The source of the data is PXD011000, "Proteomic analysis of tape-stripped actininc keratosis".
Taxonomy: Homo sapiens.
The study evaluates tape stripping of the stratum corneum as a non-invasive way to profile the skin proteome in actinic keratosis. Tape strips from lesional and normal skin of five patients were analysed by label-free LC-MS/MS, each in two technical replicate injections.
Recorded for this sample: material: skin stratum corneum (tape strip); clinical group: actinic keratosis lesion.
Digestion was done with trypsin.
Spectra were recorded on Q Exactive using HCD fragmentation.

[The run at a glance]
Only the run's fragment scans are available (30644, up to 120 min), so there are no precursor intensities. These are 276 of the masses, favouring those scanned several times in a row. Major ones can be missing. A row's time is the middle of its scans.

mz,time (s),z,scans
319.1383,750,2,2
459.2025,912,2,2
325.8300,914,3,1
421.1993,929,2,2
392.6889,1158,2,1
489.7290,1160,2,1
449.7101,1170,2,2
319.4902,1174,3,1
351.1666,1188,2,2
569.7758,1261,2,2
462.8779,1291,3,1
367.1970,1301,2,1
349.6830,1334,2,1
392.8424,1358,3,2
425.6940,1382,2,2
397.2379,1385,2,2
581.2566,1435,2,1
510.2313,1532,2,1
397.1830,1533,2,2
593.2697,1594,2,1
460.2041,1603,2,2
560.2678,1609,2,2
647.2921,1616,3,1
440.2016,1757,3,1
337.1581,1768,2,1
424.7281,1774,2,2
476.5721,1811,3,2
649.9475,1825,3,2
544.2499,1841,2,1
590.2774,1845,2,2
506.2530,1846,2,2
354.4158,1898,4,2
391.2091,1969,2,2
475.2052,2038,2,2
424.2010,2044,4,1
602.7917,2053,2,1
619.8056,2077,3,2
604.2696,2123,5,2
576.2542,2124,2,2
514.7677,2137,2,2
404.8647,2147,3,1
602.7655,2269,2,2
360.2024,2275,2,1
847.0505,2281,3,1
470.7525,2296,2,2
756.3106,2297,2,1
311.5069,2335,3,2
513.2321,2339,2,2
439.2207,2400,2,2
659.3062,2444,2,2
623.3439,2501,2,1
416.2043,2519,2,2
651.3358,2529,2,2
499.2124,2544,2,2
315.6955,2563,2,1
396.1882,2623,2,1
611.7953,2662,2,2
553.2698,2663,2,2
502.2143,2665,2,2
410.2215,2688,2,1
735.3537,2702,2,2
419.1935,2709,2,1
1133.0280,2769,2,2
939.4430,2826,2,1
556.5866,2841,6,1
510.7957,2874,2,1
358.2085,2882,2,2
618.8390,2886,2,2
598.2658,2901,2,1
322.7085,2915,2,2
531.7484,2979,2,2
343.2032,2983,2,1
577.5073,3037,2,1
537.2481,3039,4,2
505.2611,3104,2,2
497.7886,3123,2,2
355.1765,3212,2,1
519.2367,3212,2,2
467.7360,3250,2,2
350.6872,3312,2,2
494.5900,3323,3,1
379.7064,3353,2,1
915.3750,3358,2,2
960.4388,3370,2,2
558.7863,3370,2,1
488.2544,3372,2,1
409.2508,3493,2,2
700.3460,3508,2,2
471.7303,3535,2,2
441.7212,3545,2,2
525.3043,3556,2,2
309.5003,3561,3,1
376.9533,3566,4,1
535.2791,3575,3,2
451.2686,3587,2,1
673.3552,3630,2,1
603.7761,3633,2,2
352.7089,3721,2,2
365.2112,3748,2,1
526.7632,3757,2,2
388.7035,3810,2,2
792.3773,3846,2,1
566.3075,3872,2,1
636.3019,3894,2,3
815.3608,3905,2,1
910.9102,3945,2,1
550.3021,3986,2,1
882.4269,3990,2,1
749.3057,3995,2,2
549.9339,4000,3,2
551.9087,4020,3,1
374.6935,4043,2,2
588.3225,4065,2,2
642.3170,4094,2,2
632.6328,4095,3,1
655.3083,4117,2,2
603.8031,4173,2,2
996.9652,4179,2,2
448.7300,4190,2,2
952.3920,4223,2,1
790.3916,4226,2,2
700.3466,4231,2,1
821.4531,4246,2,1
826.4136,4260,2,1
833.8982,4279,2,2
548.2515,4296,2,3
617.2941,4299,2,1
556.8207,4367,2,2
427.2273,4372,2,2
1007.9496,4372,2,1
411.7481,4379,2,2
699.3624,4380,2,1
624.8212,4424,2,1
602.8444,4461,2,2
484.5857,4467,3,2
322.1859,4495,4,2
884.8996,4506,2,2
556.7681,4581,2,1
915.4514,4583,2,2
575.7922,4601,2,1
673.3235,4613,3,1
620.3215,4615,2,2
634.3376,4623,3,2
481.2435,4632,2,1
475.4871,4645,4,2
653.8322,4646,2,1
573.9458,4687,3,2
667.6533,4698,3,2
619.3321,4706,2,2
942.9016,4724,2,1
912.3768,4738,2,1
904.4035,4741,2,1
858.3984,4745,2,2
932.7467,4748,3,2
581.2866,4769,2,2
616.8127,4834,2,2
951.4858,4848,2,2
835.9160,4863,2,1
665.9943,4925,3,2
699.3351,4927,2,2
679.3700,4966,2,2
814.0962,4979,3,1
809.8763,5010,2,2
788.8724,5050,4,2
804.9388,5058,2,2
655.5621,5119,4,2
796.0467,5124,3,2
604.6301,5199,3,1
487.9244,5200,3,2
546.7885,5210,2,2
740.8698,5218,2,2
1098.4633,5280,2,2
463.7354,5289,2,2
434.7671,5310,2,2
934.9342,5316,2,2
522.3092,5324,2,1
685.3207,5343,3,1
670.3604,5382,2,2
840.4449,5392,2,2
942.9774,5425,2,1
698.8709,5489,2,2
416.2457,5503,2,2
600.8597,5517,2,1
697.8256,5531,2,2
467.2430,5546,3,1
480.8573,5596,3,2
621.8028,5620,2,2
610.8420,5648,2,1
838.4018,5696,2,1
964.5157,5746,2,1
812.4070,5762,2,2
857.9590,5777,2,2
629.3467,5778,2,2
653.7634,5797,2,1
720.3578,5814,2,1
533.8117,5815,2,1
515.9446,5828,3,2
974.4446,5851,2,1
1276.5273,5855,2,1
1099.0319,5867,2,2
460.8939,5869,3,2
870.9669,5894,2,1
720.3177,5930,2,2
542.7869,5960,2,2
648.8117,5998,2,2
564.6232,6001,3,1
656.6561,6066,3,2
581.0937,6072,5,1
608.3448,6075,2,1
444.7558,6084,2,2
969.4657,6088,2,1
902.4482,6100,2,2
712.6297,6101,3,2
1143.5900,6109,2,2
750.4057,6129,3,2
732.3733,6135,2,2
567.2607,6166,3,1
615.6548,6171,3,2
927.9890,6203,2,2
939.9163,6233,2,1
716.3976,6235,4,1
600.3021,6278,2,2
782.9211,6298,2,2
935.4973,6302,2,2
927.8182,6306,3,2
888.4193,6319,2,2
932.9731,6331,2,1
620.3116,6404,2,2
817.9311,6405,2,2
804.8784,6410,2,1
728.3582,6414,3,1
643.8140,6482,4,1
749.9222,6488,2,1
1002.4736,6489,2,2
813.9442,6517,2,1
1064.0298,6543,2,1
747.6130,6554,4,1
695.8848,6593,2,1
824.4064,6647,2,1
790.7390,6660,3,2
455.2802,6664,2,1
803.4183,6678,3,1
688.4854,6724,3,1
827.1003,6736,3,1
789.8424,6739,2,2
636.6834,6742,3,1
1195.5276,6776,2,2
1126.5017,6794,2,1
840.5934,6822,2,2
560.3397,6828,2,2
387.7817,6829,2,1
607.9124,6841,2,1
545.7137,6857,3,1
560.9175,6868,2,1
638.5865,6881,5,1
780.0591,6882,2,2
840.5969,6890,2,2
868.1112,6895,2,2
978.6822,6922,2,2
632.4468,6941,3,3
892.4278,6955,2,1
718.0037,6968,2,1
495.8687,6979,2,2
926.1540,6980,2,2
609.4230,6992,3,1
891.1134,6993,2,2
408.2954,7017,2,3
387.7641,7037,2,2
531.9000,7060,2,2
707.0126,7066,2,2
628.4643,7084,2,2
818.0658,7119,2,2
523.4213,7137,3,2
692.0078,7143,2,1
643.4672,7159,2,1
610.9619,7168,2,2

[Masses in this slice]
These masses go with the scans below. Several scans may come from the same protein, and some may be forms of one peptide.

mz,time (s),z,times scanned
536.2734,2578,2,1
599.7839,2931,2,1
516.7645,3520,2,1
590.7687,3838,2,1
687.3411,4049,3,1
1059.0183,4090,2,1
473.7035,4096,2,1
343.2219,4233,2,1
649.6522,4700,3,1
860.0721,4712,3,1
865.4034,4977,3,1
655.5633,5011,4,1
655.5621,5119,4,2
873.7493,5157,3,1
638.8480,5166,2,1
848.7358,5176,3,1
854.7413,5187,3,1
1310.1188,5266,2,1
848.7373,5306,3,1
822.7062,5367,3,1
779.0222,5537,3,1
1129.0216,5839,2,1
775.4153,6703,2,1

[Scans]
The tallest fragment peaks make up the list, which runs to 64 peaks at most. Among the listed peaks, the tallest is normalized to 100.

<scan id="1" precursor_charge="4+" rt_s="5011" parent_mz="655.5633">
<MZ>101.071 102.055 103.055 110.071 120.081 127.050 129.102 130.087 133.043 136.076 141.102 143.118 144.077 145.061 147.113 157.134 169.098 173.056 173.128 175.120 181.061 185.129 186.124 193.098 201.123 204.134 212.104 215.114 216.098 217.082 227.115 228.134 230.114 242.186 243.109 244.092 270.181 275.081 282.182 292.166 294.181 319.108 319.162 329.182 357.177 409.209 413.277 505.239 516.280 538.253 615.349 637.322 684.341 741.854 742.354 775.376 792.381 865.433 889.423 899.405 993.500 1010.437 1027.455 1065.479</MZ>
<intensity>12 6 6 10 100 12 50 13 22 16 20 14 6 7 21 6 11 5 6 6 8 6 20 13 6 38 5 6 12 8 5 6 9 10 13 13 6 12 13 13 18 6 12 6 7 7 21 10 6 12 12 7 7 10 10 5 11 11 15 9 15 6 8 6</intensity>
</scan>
Annotated peaks:
imm(Q) 101.071
imm(E) 102.055
imm(H) 110.071
imm(F) 120.081
y1-H2O+ 129.102
y1-NH3+ 130.087
imm(C(cam)) 133.043
y1+ 147.113
b1+ 186.124
y2+ 204.134
internal DGA 244.092
y3+ 319.162
internal QTV 329.182
internal DGAL 357.177
y4+ 505.239
b4+ 516.280
b5+ 615.349
y12++ 684.341
y13++ 741.854
y13++ 13C 742.354
b6+ 775.376
y14++ 792.381
b7+ 889.423
y7+ 899.405
y8-NH3+ 1010.437
y8+ 1027.455
Best match: [+57.0215]-KTQTVC[+57.0215]NFTDGALVQHQEWDGK [high]

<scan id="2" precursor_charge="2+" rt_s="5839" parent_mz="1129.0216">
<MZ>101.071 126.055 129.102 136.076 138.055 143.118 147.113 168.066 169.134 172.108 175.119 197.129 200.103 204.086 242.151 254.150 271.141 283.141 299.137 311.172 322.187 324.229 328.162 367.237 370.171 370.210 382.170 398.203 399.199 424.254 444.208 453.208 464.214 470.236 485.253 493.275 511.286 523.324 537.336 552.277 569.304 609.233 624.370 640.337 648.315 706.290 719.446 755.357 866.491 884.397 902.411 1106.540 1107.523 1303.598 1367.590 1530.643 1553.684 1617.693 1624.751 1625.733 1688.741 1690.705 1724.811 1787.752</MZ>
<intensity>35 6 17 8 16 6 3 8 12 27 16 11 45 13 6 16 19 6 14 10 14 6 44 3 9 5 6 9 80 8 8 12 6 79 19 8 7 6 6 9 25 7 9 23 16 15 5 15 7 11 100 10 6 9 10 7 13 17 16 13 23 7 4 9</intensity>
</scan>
Annotated peaks:
a1+ 101.071
imm(Y) 136.076
a2+ 172.108
y1+ 175.119
b2+ 200.103
internal AAV 242.151
internal AQA 271.141
y2+ 322.187
b3+ 328.162
internal QAAV 370.210
b4-NH3+ 382.170
b4+ 399.199
b5-NH3+ 453.208
b5+ 470.236
y3+ 485.253
b6-NH3+ 552.277
b6+ 569.304
b7+ 640.337
y4+ 648.315
y13+ 1617.693
y14+ 1688.741
Best match: [+57.0215]-AAQAAVASYNM[+15.9949]GSNSIYYFR [moderate]

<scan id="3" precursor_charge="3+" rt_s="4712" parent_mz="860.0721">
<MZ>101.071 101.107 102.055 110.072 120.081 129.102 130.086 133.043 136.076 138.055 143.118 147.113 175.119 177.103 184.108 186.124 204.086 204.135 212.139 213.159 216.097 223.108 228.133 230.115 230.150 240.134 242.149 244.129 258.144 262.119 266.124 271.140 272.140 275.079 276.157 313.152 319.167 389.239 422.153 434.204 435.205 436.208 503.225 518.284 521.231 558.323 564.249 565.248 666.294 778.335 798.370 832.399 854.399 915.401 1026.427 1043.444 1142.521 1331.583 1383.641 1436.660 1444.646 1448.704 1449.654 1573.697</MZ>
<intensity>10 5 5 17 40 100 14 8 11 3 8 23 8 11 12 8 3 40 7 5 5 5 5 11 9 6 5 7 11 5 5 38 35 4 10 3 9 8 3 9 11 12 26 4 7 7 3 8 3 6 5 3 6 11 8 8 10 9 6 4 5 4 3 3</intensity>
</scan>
Against scan 1, the neutral mass is about 41.03 Da lighter. Recurring here: scan 1's y1+, y2+ and y3+.
Annotated peaks:
imm(Q) 101.071
a1+ 101.107
imm(E) 102.055
imm(H) 110.072
imm(F) 120.081
y1-H2O+ 129.102
y1-NH3+ 130.086
imm(C(cam)) 133.043
y1+ 147.113
y2-H2O+ 186.124
y2+ 204.135
b2-H2O+ 212.139
b2+ 230.150
internal GAL 242.149
y3+ 319.167
y4-H2O+ 503.225
y4+ 521.231
b5+ 558.323
y6+ 778.335
b7+ 832.399
precursor-NH3+++ 854.399
y7+ 915.401
y8-NH3+ 1026.427
y8+ 1043.444
y9+ 1142.521
y12+ 1383.641
b13+ 1436.660
Best match: KTQTVC[+57.0215]NFTDGALVQHQEW[+15.9949]DGK [high]

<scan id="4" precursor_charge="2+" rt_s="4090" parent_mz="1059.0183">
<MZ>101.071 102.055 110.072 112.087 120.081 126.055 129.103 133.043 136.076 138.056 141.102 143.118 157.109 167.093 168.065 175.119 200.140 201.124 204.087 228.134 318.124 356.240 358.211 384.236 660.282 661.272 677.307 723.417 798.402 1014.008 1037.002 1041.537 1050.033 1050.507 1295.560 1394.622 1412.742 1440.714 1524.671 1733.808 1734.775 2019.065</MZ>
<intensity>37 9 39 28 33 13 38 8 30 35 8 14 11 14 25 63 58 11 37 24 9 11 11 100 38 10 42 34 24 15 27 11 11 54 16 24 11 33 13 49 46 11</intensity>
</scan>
Annotated peaks:
a1+ 101.071
imm(E) 102.055
imm(R-NH3) 112.087
imm(C(cam)) 133.043
y1-H2O+ 157.109
y1+ 175.119
a2+ 200.140
internal VT 201.124
b2+ 228.134
y2-NH3+ 318.124
a3+ 356.240
b3+ 384.236
y6-NH3+ 660.282
y6+ 677.307
b6+ 723.417
precursor-NH3++ 1050.507
y12+ 1295.560
y13+ 1394.622
a13+ 1412.742
b13+ 1440.714
y16+ 1733.808
Best match: [+57.0215]-AVRPIEVTQAC[+57.0215]ASPGTSC[+57.0215]R [low]

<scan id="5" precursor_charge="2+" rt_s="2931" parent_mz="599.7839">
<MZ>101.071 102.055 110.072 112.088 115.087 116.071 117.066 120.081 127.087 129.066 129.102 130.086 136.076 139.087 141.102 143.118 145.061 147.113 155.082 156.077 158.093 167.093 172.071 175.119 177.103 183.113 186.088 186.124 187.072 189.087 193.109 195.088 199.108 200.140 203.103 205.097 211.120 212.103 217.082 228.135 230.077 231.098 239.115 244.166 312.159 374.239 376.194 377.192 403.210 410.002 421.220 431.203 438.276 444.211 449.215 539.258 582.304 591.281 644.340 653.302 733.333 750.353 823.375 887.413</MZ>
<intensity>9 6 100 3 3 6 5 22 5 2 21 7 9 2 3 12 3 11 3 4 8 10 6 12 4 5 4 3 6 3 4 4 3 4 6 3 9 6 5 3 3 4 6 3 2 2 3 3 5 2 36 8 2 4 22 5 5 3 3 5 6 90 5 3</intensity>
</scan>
Annotated peaks:
imm(Q) 101.071
imm(H) 110.072
imm(R-NH3) 112.088
imm(Y) 136.076
y1-NH3+ 158.093
y1+ 175.119
a2+ 183.113
internal TH-CO 211.120
internal PN 212.103
internal TH 239.115
b3+ 312.159
y3+ 376.194
a4+ 421.220
b4-H2O+ 431.203
y7++ 444.211
b4+ 449.215
y4+ 539.258
y5+ 653.302
y6-NH3+ 733.333
y6+ 750.353
b7+ 823.375
y7+ 887.413
Best match: [-17.0265]-QVTHPNYNSR [very high]

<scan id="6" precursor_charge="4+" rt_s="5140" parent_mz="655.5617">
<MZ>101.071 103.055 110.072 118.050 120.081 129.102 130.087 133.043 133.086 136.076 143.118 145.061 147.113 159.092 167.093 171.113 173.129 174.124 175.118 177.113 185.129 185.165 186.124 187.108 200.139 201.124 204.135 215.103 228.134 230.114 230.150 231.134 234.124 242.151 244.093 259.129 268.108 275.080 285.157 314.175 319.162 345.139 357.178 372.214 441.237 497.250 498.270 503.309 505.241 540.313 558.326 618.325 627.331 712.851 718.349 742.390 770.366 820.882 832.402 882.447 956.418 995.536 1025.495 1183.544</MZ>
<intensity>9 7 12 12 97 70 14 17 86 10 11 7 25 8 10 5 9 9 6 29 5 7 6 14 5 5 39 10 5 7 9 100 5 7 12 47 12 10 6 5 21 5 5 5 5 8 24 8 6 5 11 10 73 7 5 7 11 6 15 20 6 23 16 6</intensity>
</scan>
Same precursor as scan 1, but 2 min later. A modification may sit on another residue here, which would move the fragments between the two sites. The peaks in common include scan 1's y1+, y2+, y3+ and y4+.
Annotated peaks:
imm(Q) 101.071
imm(H) 110.072
imm(F) 120.081
y1-H2O+ 129.102
y1-NH3+ 130.087
imm(C(cam)) 133.043
y1+ 147.113
imm(W) 159.092
y2-H2O+ 186.124
y2-NH3+ 187.108
y2+ 204.135
b2+ 230.150
internal GAL 242.151
internal DGA 244.093
y3+ 319.162
internal TDGA 345.139
internal DGAL 357.178
y4+ 505.241
b5-H2O+ 540.313
b5+ 558.326
y12++ 712.851
b6+ 718.349
y13++ 770.366
y14++ 820.882
b7+ 832.402
y7+ 956.418
y9+ 1183.544
Best match: KTQTVC[+57.0215]NFTDGALVQH[+57.0215]QEWDGK [low]; KTQTVC[+57.0215]NFTDGALVQHQE[+57.0215]WDGK [very low]
The peaks do not settle the modification site.

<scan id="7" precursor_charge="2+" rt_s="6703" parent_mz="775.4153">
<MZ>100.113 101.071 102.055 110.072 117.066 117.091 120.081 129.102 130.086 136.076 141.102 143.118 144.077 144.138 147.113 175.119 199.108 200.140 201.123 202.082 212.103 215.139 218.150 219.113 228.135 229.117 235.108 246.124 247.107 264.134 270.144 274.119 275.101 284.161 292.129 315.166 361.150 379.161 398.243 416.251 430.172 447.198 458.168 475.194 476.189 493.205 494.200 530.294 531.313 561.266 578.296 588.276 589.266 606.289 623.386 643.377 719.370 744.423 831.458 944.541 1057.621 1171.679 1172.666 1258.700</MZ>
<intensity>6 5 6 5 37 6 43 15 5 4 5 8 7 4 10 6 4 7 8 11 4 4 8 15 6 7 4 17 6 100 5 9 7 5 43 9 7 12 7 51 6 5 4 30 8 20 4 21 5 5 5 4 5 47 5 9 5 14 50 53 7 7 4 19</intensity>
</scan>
Annotated peaks:
a1+ 117.066
imm(F) 120.081
y1-H2O+ 129.102
y1-NH3+ 130.086
y1+ 147.113
internal PT 199.108
y2-H2O+ 200.140
y2-NH3+ 201.123
internal SN 202.082
internal NP 212.103
internal TL 215.139
y2+ 218.150
internal NI 228.135
internal FS 235.108
a2+ 264.134
internal PTA 270.144
b2-H2O+ 274.119
b2+ 292.129
internal SNI 315.166
b3-H2O+ 361.150
b3+ 379.161
y4-H2O+ 398.243
y4+ 416.251
b4-H2O+ 475.194
b4+ 493.205
y5+ 530.294
a5+ 578.296
b5-H2O+ 588.276
b5-NH3+ 589.266
b5+ 606.289
y6+ 643.377
b6+ 719.370
y7+ 744.423
y8+ 831.458
y9+ 944.541
y10+ 1057.621
y11+ 1171.679
y12+ 1258.700
Best match: [+57.0215]-SFSNIISTLNPTAK [low]

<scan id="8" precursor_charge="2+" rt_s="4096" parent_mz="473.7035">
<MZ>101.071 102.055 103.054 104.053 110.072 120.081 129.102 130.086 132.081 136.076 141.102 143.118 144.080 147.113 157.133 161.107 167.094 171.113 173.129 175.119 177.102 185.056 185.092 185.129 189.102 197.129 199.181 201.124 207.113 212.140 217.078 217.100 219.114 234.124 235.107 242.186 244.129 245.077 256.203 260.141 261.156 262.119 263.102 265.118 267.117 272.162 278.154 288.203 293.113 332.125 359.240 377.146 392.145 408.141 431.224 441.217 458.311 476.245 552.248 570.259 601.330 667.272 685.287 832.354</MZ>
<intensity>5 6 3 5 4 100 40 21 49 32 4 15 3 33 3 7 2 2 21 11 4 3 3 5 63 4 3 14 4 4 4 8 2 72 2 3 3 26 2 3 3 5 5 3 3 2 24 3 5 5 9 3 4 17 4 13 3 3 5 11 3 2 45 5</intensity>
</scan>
Annotated peaks:
imm(E) 102.055
imm(M) 104.053
imm(F) 120.081
y1-H2O+ 129.102
y1-NH3+ 130.086
imm(Y) 136.076
y1+ 147.113
a2+ 234.124
internal FD-CO 235.107
internal DE 245.077
y2-H2O+ 260.141
b2+ 262.119
internal FD 263.102
internal EY-CO 265.118
y2+ 278.154
internal EY 293.113
b3+ 377.146
internal FDE 392.145
internal DEY 408.141
y3+ 441.217
y4-H2O+ 552.248
y4+ 570.259
y5-H2O+ 667.272
y5+ 685.287
y6+ 832.354
Best match: [+57.0215]-GFDEYMK [high]

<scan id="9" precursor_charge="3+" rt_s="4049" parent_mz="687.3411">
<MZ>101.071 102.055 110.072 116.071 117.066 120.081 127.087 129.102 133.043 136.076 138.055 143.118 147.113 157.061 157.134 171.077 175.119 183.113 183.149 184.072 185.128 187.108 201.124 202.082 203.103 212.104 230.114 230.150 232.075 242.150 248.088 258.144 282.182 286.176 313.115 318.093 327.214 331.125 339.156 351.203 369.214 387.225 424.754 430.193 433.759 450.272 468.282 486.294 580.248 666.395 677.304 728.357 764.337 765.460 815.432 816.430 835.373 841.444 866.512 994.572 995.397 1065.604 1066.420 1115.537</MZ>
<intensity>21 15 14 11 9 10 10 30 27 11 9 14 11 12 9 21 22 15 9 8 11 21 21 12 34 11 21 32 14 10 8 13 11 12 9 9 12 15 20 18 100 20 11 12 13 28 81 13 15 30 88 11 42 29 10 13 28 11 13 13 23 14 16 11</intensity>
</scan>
Annotated peaks:
imm(Q) 101.071
imm(E) 102.055
imm(C(cam)) 133.043
a2+ 143.118
y1+ 175.119
b3+ 327.214
y6++ 339.156
b8-H2O++ 424.754
b8++ 433.759
y5+ 580.248
b6+ 666.395
y6+ 677.304
y7+ 764.337
b7+ 765.460
y8+ 835.373
b8+ 866.512
b9+ 994.572
y9+ 995.397
b10+ 1065.604
Best match: AVRPIEVTQAC[+57.0215]ASPGTSC[+57.0215]R [very high]

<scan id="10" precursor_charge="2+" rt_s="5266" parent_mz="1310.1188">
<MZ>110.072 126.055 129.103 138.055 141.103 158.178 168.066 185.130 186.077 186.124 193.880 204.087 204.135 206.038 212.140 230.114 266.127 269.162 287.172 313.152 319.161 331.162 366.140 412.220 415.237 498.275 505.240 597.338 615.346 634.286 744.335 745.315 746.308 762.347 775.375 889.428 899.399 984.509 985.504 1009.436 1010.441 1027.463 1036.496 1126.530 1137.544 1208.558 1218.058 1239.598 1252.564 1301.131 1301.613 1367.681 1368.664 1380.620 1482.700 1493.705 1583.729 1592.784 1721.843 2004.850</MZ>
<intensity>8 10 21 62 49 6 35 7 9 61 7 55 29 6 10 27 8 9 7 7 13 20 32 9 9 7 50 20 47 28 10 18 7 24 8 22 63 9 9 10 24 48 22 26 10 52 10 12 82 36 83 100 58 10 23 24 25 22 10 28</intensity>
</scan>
The same neutral mass as scan 1, at another charge, but 4 min later. Shared peaks include that scan's b5+, b6+, b7+, y2+, y3+, y4+, y7+ and y8+.
Annotated peaks:
imm(H) 110.072
y1-H2O+ 129.103
internal AL 185.130
b1+ 186.124
y2+ 204.135
internal TQ 230.114
internal QH 266.127
b2-H2O+ 269.162
b2+ 287.172
internal TQT-H2O 313.152
y3+ 319.161
internal TQT 331.162
b3+ 415.237
b4-H2O+ 498.275
y4+ 505.240
b5-H2O+ 597.338
b5+ 615.346
y5+ 634.286
y6-H2O+ 744.335
y6-NH3+ 745.315
y6+ 762.347
b6+ 775.375
b7+ 889.428
y7+ 899.399
y8-H2O+ 1009.436
y8-NH3+ 1010.441
y8+ 1027.463
b8+ 1036.496
y9+ 1126.530
b9+ 1137.544
b20++ 1208.558
y10+ 1239.598
b10+ 1252.564
precursor-H2O++ 1301.131
precursor-NH3++ 1301.613
y12+ 1367.681
b12+ 1380.620
y13+ 1482.700
b13+ 1493.705
y14+ 1583.729
b14+ 1592.784
y17+ 2004.850
Best match: [+57.0215]-KTQTVC[+57.0215]NFTDGALVQHQEWDGK [moderate]; K[+57.0215]TQTVC[+57.0215]NFTDGALVQHQEWDGK [very low]
The peaks do not settle the modification site.

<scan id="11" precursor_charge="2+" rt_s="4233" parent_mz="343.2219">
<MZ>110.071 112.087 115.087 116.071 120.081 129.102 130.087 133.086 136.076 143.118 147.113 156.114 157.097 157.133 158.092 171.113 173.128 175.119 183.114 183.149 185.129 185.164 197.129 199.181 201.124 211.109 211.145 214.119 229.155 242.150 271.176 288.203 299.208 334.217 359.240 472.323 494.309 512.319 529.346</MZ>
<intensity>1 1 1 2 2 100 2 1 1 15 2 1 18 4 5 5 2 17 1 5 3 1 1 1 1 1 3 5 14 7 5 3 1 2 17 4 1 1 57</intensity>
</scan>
Annotated peaks:
imm(R-NH3) 112.087
a2+ 129.102
internal GI-CO 143.118
b2+ 157.097
internal IA-CO 157.133
y1-NH3+ 158.092
internal GI 171.113
y1+ 175.119
internal IA 185.129
b3+ 214.119
internal GIA 242.150
y2-NH3+ 271.176
y2+ 288.203
precursor-H2O++ 334.217
y3+ 359.240
y4+ 472.323
y5-NH3+ 512.319
y5+ 529.346
Best match: GVGIALR [very high]

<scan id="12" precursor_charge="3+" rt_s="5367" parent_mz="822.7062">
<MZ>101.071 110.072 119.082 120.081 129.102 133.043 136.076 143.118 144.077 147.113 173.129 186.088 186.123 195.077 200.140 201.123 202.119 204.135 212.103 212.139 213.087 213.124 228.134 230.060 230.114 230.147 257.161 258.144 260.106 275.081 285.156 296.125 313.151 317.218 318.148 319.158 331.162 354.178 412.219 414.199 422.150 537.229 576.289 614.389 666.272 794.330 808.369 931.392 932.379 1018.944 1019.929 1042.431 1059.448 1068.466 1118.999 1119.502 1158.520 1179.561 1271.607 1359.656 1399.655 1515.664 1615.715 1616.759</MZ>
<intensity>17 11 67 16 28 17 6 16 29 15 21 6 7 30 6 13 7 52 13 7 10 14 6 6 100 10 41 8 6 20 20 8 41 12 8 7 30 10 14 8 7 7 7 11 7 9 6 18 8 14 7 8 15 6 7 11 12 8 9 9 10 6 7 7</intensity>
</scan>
Against scan 1, the neutral mass is about 153.13 Da lighter. Recurring here: scan 1's y1+, y2+ and y3+.
Annotated peaks:
imm(Q) 101.071
imm(H) 110.072
imm(F) 120.081
y1-H2O+ 129.102
imm(C(cam)) 133.043
y1+ 147.113
internal TV-CO 173.129
y2-H2O+ 186.123
internal VQ-CO 200.140
internal TV 201.123
a2+ 202.119
y2+ 204.135
b2-H2O+ 212.103
b2-NH3+ 213.087
internal VQ 228.134
b2+ 230.114
internal VC[+57.0215] 260.106
internal C[+57.0215]N 275.081
b3-H2O+ 313.151
y3+ 319.158
b3+ 331.162
b4-H2O+ 412.219
internal C[+57.0215]NF 422.150
y4+ 537.229
y5+ 666.272
y6+ 794.330
y14++ 808.369
y7+ 931.392
y17++ 1018.944
y8-NH3+ 1042.431
y8+ 1059.448
y18++ 1068.466
y19++ 1118.999
y19++ 13C 1119.502
y9+ 1158.520
y10+ 1271.607
y12+ 1399.655
y14+ 1615.715
Best match: TQTVC[+57.0215]NFTDGALVQHQEW[+31.9898]DGK [high]

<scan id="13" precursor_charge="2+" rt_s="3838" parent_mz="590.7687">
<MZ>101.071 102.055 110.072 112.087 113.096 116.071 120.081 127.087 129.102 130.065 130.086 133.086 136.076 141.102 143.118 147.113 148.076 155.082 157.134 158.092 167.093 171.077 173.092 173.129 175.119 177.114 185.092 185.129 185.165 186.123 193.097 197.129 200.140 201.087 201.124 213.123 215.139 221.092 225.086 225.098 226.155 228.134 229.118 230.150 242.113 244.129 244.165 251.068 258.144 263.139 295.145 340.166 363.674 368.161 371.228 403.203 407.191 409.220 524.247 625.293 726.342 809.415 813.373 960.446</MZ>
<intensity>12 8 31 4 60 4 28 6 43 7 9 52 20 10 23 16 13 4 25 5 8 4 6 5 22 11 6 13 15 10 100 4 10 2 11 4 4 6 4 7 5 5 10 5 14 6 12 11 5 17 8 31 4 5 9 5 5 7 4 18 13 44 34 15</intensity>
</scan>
Annotated peaks:
imm(H) 110.072
imm(R-NH3) 112.087
imm(F) 120.081
imm(Y) 136.076
y1-NH3+ 158.092
y1+ 175.119
a1+ 193.097
b1+ 221.092
y4++ 295.145
a2+ 340.166
y5++ 363.674
b2+ 368.161
y3+ 403.203
y6++ 407.191
y5+ 726.342
y6+ 813.373
y7+ 960.446
Best match: [+57.0215]-YFSHWNNR [high]

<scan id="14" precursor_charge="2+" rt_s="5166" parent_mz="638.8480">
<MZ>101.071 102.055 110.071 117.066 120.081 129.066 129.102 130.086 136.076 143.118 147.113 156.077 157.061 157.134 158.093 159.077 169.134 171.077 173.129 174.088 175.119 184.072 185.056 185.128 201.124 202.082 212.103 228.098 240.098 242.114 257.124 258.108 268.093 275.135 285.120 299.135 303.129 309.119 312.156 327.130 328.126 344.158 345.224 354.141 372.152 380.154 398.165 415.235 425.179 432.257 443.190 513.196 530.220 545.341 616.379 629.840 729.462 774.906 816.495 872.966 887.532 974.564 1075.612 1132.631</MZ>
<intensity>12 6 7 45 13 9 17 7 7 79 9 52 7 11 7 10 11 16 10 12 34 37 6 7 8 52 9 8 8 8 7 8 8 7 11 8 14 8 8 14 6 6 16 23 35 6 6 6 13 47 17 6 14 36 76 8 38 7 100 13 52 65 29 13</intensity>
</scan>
Annotated peaks:
a1+ 117.066
internal LA-CO 157.134
y1-NH3+ 158.093
internal GT 159.077
internal SL-CO 173.129
a2+ 174.088
y1+ 175.119
b2-H2O+ 184.072
internal LA 185.128
internal SL 201.124
b2+ 202.082
a3+ 275.135
b3-H2O+ 285.120
b3+ 303.129
y3+ 345.224
b4-H2O+ 372.152
y4-NH3+ 415.235
y4+ 432.257
b5-H2O+ 443.190
b6-H2O+ 530.220
y5+ 545.341
y6+ 616.379
precursor-H2O++ 629.840
y7+ 729.462
y8+ 816.495
y9+ 887.532
y10+ 974.564
y11+ 1075.612
y12+ 1132.631
Best match: [+57.0215]-SGTSASLAISGLR [high]

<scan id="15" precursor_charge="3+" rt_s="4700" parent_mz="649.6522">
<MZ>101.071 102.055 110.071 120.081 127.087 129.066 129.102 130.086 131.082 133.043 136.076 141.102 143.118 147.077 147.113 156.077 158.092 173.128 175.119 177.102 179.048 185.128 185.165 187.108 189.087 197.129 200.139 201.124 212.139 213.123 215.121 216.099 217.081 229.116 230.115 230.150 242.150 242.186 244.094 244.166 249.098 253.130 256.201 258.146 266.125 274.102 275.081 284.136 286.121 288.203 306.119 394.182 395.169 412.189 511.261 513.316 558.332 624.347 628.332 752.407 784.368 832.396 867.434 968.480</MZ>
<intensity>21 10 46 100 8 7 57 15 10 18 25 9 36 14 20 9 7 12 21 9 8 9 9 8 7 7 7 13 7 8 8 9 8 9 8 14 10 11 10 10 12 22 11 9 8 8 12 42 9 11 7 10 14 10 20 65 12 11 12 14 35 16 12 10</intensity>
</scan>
Against scan 3, the neutral mass is about 631.26 Da lighter. Shared peaks include scan 3's b2+ and b7+. Shifted by that mass: that scan's y6+ to 147.077 (y1+ here), y7+ to 284.136 (y2+ here), y9+ to 511.261 (y4+ here).
Annotated peaks:
imm(Q) 101.071
imm(H) 110.071
imm(F) 120.081
y1-H2O+ 129.066
imm(C(cam)) 133.043
y1+ 147.077
b2-H2O+ 212.139
b2-NH3+ 213.123
b2+ 230.150
internal GAL 242.150
internal DGA 244.094
y2-H2O+ 266.125
internal TDG 274.102
y2+ 284.136
y3-H2O+ 394.182
y3-NH3+ 395.169
y4+ 511.261
y5+ 624.347
y7+ 752.407
b7+ 832.396
y8+ 867.434
y9+ 968.480
Best match: KTQTVC[+57.0215]NFTDGALVQHQ [very high]

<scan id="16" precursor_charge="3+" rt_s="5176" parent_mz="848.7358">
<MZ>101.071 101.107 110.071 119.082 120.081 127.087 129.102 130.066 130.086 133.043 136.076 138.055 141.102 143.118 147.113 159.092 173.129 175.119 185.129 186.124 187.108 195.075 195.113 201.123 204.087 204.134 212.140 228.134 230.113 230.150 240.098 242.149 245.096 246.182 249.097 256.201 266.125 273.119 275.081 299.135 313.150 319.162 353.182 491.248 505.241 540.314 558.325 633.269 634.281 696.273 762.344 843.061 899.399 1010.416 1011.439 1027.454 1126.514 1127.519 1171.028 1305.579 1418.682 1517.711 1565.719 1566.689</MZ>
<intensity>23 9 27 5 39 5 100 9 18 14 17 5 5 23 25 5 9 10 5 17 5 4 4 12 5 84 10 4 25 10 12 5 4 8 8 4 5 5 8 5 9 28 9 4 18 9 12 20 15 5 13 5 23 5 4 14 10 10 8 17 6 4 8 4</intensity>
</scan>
Compared with scan 1, the neutral mass is about 75.04 Da lighter. Recurring here: that scan's y1+, y2+, y3+, y4+, y7+ and y8+.
Annotated peaks:
imm(Q) 101.071
a1+ 101.107
imm(H) 110.071
imm(F) 120.081
y1-H2O+ 129.102
y1-NH3+ 130.086
imm(C(cam)) 133.043
y1+ 147.113
imm(W) 159.092
internal TV-CO 173.129
internal AL 185.129
y2-H2O+ 186.124
y2-NH3+ 187.108
internal TV 201.123
y2+ 204.134
b2-H2O+ 212.140
internal VQ 228.134
internal TQ 230.113
b2+ 230.150
internal GAL 242.149
internal QH 266.125
internal C[+57.0215]N 275.081
y3+ 319.162
y4+ 505.241
b5-H2O+ 540.314
b5+ 558.325
y5+ 634.281
y6+ 762.344
precursor-NH3+++ 843.061
y7+ 899.399
y8-NH3+ 1010.416
y8+ 1027.454
y9+ 1126.514
y9+ 13C 1127.519
b20++ 1171.028
b12+ 1305.579
b13+ 1418.682
y14+ 1565.719
Best match: KTQTVC[+57.0215]NFTD[-18.0106]GALVQHQEWDGK [moderate]; KTQTVC[+57.0215]NFT[-18.0106]DGALVQHQEWDGK [very low]
The peaks do not settle the modification site.

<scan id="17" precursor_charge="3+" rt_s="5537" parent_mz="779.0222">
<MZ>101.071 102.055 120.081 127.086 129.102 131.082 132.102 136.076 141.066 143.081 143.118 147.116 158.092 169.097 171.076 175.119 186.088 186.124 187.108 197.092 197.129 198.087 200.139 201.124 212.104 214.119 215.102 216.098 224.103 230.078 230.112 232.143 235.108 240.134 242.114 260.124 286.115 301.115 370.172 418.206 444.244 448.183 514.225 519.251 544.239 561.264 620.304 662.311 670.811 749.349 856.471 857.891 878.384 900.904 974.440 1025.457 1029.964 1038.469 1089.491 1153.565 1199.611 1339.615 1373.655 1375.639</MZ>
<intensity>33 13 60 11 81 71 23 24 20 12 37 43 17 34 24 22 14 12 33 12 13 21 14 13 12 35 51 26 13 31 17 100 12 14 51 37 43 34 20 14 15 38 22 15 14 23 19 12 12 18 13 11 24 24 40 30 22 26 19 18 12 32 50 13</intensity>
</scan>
Annotated peaks:
imm(Q) 101.071
imm(E) 102.055
imm(F) 120.081
a1+ 131.082
y1-NH3+ 158.092
y1+ 175.119
y2+ 232.143
b2-H2O+ 242.114
b2+ 260.124
b3-H2O+ 370.172
y4+ 418.206
y5+ 519.251
y6+ 620.304
y7+ 749.349
y8+ 878.384
y16++ 900.904
y17++ 974.440
y9+ 1025.457
y18-NH3++ 1029.964
y18++ 1038.469
y10+ 1153.565
y12+ 1339.615
Best match: [+57.0215]-TTQFSC[+57.0215]TLGEKFEETTADGR [moderate]

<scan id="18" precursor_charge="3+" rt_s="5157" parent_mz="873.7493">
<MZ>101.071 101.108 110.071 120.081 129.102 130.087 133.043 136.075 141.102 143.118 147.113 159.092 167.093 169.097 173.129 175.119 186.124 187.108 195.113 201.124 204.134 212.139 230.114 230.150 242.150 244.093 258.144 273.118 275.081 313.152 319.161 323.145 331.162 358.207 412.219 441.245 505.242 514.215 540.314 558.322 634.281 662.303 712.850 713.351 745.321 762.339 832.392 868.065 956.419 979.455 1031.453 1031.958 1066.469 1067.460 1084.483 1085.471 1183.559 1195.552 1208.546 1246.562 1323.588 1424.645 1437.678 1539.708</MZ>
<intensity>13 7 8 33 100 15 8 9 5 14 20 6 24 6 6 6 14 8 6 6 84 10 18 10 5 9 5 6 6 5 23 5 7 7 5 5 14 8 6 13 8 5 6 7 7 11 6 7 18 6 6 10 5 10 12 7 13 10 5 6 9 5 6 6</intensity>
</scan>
The same neutral mass as scan 1, at another charge, but 2 min later. A modification may sit on another residue here, which would move the fragments between the two sites. The peaks in common include that scan's y1+, y2+, y3+ and y4+.
Annotated peaks:
imm(Q) 101.071
a1+ 101.108
imm(H) 110.071
imm(F) 120.081
y1-H2O+ 129.102
y1-NH3+ 130.087
imm(C(cam)) 133.043
y1+ 147.113
imm(W) 159.092
internal TV-CO 173.129
y2-H2O+ 186.124
y2-NH3+ 187.108
internal TV 201.124
y2+ 204.134
b2-H2O+ 212.139
internal TQ 230.114
b2+ 230.150
internal GAL 242.150
internal DGA 244.093
internal C[+57.0215]N 275.081
internal TQT-H2O 313.152
y3+ 319.161
internal QH[+57.0215] 323.145
internal TQT 331.162
b3+ 358.207
b4-H2O+ 441.245
y4+ 505.242
b5-H2O+ 540.314
b5+ 558.322
y5+ 634.281
b12++ 662.303
y12++ 712.850
y12++ 13C 713.351
y6-NH3+ 745.321
y6+ 762.339
b7+ 832.392
precursor-NH3+++ 868.065
y7+ 956.419
b8+ 979.455
y17++ 1031.453
y17++ 13C 1031.958
y8-H2O+ 1066.469
y8-NH3+ 1067.460
y8+ 1084.483
y9+ 1183.559
b10+ 1195.552
b20++ 1208.546
b12+ 1323.588
y13+ 1539.708
Best match: KTQTVC[+57.0215]NFTDGALVQH[+57.0215]QEWDGK [high]

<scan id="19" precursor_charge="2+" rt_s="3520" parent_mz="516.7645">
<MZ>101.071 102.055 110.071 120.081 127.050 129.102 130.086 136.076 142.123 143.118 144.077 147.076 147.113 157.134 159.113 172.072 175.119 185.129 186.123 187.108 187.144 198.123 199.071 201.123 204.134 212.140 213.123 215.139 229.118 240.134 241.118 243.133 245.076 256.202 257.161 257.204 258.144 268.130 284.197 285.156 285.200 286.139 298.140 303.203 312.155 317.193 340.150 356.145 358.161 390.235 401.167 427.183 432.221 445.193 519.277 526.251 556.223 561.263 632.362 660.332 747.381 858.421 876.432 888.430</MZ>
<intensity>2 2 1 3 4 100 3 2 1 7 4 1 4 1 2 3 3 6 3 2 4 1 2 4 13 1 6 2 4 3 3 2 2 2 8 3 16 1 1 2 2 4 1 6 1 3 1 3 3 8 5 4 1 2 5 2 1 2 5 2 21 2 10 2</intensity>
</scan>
Annotated peaks:
a1+ 102.055
y1-H2O+ 129.102
y1-NH3+ 130.086
y1+ 147.113
y2-H2O+ 186.123
y2-NH3+ 187.108
b2-H2O+ 199.071
y2+ 204.134
a3+ 286.139
b4+ 401.167
y5+ 519.277
y6+ 632.362
Best match: [+42.0106]-SSPSLSDLGK [moderate]

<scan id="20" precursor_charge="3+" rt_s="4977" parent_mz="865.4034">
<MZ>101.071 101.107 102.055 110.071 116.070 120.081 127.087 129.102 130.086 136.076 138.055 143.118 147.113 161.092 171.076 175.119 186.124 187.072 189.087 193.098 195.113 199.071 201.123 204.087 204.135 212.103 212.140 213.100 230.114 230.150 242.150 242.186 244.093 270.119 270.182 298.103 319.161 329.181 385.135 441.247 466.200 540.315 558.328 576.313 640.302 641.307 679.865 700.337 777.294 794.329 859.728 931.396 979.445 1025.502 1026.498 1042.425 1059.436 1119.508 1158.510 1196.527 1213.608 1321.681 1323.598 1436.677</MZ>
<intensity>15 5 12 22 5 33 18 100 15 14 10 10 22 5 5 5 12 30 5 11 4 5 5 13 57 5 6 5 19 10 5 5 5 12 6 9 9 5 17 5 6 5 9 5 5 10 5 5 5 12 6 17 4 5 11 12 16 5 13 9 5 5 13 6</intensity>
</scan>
Against scan 1, this peptide measures about 25.04 Da lighter. Shared peaks include that scan's y1+, y2+ and y3+.
Annotated peaks:
imm(Q) 101.071
a1+ 101.107
imm(E) 102.055
imm(H) 110.071
imm(F) 120.081
y1-H2O+ 129.102
y1-NH3+ 130.086
y1+ 147.113
y2-H2O+ 186.124
internal TV 201.123
y2+ 204.135
internal TQ-H2O 212.103
b2-H2O+ 212.140
internal TQ 230.114
b2+ 230.150
internal GAL 242.150
internal DGA 244.093
y3+ 319.161
internal QTV 329.181
b4-H2O+ 441.247
y7++ 466.200
b5-H2O+ 540.315
b5+ 558.328
y12++ 700.337
y6-NH3+ 777.294
y6+ 794.329
precursor-NH3+++ 859.728
y7+ 931.396
y8-NH3+ 1042.425
y8+ 1059.436
y9+ 1158.510
b12+ 1323.598
b13+ 1436.677
Best match: KTQTVC[+57.0215]NFTDGALVQHQEW[+31.9898]DGK [high]

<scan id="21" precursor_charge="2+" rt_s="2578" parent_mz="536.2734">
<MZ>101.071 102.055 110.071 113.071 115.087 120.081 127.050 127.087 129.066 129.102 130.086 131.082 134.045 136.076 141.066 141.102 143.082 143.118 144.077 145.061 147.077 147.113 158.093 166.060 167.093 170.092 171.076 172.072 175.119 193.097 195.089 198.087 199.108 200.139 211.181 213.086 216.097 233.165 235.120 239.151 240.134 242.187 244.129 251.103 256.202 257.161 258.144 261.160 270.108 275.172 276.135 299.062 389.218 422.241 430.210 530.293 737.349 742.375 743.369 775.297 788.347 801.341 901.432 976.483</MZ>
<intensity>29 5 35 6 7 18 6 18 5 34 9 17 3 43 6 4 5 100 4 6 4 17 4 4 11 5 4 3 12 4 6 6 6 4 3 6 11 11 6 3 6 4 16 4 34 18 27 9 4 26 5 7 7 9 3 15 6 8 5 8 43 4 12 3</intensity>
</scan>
Annotated peaks:
imm(H) 110.071
a1+ 143.118
y1-NH3+ 158.093
y1+ 175.119
a2+ 256.202
y7+ 788.347
y8+ 901.432
Best match: [+57.0215]-IIGGHTC[+57.0215]TR [low]

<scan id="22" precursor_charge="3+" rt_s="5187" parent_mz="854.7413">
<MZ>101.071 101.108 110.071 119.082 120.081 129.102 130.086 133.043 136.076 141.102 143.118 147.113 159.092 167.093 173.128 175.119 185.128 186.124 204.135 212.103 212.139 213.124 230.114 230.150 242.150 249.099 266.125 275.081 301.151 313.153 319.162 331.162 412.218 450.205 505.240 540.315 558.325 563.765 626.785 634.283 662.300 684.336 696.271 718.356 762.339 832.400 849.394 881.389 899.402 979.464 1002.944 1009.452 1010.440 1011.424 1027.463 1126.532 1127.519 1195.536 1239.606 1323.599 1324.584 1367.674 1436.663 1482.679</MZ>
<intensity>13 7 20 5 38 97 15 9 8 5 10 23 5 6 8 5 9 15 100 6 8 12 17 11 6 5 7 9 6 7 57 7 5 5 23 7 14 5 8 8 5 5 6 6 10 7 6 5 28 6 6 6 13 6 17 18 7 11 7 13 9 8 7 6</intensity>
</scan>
Against scan 1, this peptide measures about 57.02 Da lighter. The peaks in common include that scan's y1+, y2+, y3+, y4+, y7+, y8+ and y12++. Shifted by that mass: that scan's b5+ to 558.325, b6+ to 718.356, b7+ to 832.400.
Annotated peaks:
imm(Q) 101.071
a1+ 101.108
imm(H) 110.071
imm(F) 120.081
y1-H2O+ 129.102
y1-NH3+ 130.086
imm(C(cam)) 133.043
y1+ 147.113
imm(W) 159.092
internal AL 185.128
y2-H2O+ 186.124
y2+ 204.135
internal TQ-H2O 212.103
b2-H2O+ 212.139
b2-NH3+ 213.124
internal TQ 230.114
b2+ 230.150
internal GAL 242.150
internal QH 266.125
internal C[+57.0215]N 275.081
y3-H2O+ 301.151
y3+ 319.162
internal TQT 331.162
y7++ 450.205
y4+ 505.240
b5-H2O+ 540.315
b5+ 558.325
y9++ 563.765
b11++ 626.785
y5+ 634.283
b12++ 662.300
y12++ 684.336
b6+ 718.356
y6+ 762.339
b7+ 832.400
y7-H2O+ 881.389
y7+ 899.402
b8+ 979.464
y17++ 1002.944
y8-H2O+ 1009.452
y8-NH3+ 1010.440
y8+ 1027.463
y9+ 1126.532
b10+ 1195.536
y10+ 1239.606
b12+ 1323.599
y12+ 1367.674
b13+ 1436.663
y13+ 1482.679
Best match: KTQTVC[+57.0215]NFTDGALVQHQEWDGK [very high]

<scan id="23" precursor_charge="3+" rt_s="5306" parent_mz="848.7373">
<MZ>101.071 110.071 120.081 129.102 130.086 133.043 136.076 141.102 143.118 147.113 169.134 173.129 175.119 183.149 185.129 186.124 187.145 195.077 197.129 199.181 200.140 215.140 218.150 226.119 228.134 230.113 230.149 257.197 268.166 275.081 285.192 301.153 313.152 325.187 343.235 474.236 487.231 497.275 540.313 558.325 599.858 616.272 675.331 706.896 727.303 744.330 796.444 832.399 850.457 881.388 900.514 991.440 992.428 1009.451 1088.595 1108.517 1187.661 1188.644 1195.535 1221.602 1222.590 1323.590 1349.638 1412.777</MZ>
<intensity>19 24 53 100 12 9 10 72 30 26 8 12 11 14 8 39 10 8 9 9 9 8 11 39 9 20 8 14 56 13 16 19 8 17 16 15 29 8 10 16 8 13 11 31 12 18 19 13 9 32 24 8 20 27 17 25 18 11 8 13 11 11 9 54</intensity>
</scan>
Annotated peaks:
imm(Q) 101.071
imm(H) 110.071
imm(F) 120.081
y1-H2O+ 129.102
y1-NH3+ 130.086
imm(C(cam)) 133.043
y1+ 147.113
y2-H2O+ 186.124
b2+ 230.149
y3+ 301.153
y4+ 487.231
b5-H2O+ 540.313
b5+ 558.325
y5+ 616.272
y12++ 675.331
y6-NH3+ 727.303
y6+ 744.330
b7+ 832.399
y7+ 881.388
y8-H2O+ 991.440
y8-NH3+ 992.428
y8+ 1009.451
y9+ 1108.517
b10+ 1195.535
y10+ 1221.602
b12+ 1323.590
Best match: KTQTVC[+57.0215]NFTDGALVQHQEWD[-18.0106]GK [low]

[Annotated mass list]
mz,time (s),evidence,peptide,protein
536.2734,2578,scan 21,[+57.0215]-IIGGHTC[+57.0215]TR (only a guess),"KLK14, if the peptide is right"
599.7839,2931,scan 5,[-17.0265]-QVTHPNYNSR,KLK14
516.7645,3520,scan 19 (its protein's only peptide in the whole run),[+42.0106]-SSPSLSDLGK (uncertain),"PRR5, if the peptide is right (rests on one peptide)"
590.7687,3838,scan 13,[+57.0215]-YFSHWNNR,QPCT
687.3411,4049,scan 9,AVRPIEVTQAC[+57.0215]ASPGTSC[+57.0215]R,KLK14
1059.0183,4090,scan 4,[+57.0215]-AVRPIEVTQAC[+57.0215]ASPGTSC[+57.0215]R (only a guess),"KLK14, if the peptide is right"
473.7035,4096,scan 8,[+57.0215]-GFDEYMK,FABP5
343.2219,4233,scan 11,GVGIALR,FABP5
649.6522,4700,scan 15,KTQTVC[+57.0215]NFTDGALVQHQ,FABP5
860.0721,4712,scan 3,KTQTVC[+57.0215]NFTDGALVQHQEW[+15.9949]DGK,FABP5
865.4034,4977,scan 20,KTQTVC[+57.0215]NFTDGALVQHQEW[+31.9898]DGK,FABP5
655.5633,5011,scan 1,[+57.0215]-KTQTVC[+57.0215]NFTDGALVQHQEWDGK,FABP5
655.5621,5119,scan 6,KTQTVC[+57.0215]NFTDGALVQH[+57.0215]QEWDGK (uncertain),"FABP5, if the peptide is right"
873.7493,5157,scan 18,KTQTVC[+57.0215]NFTDGALVQH[+57.0215]QEWDGK,FABP5
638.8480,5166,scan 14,[+57.0215]-SGTSASLAISGLR,IGLV1-47
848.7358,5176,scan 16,KTQTVC[+57.0215]NFTD[-18.0106]GALVQHQEWDGK (site uncertain),FABP5
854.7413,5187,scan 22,KTQTVC[+57.0215]NFTDGALVQHQEWDGK,FABP5
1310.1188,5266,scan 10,[+57.0215]-KTQTVC[+57.0215]NFTDGALVQHQEWDGK (uncertain),"FABP5, if the peptide is right"
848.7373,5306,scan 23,KTQTVC[+57.0215]NFTDGALVQHQEWD[-18.0106]GK (only a guess),"FABP5, if the peptide is right"
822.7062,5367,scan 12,TQTVC[+57.0215]NFTDGALVQHQEW[+31.9898]DGK,FABP5 (or a close relative)
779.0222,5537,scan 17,[+57.0215]-TTQFSC[+57.0215]TLGEKFEETTADGR (uncertain),"FABP5, if the peptide is right"
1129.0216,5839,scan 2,[+57.0215]-AAQAAVASYNM[+15.9949]GSNSIYYFR (uncertain),"CST6, if the peptide is right"
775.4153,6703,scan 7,[+57.0215]-SFSNIISTLNPTAK (uncertain),"QPCT, if the peptide is right"

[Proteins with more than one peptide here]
- Scans 1, 3, 8, 11, 12, 15, 16, 18, 20 and 22: 5 peptides of Fatty acid-binding protein 5 (FABP5, Q01469). These scans cover residues 18-24, 27-33 and 82-103 of its 135 residues. 1 of the peptides could also come from a close relative. Scans 6, 10, 17 and 23 may belong here too.
- Scans 5 and 9: 2 peptides of Kallikrein-14 (KLK14, Q9P0G3). These scans cover residues 113-122 and 142-160 of its 267 residues. Scans 4 and 21 may belong here too.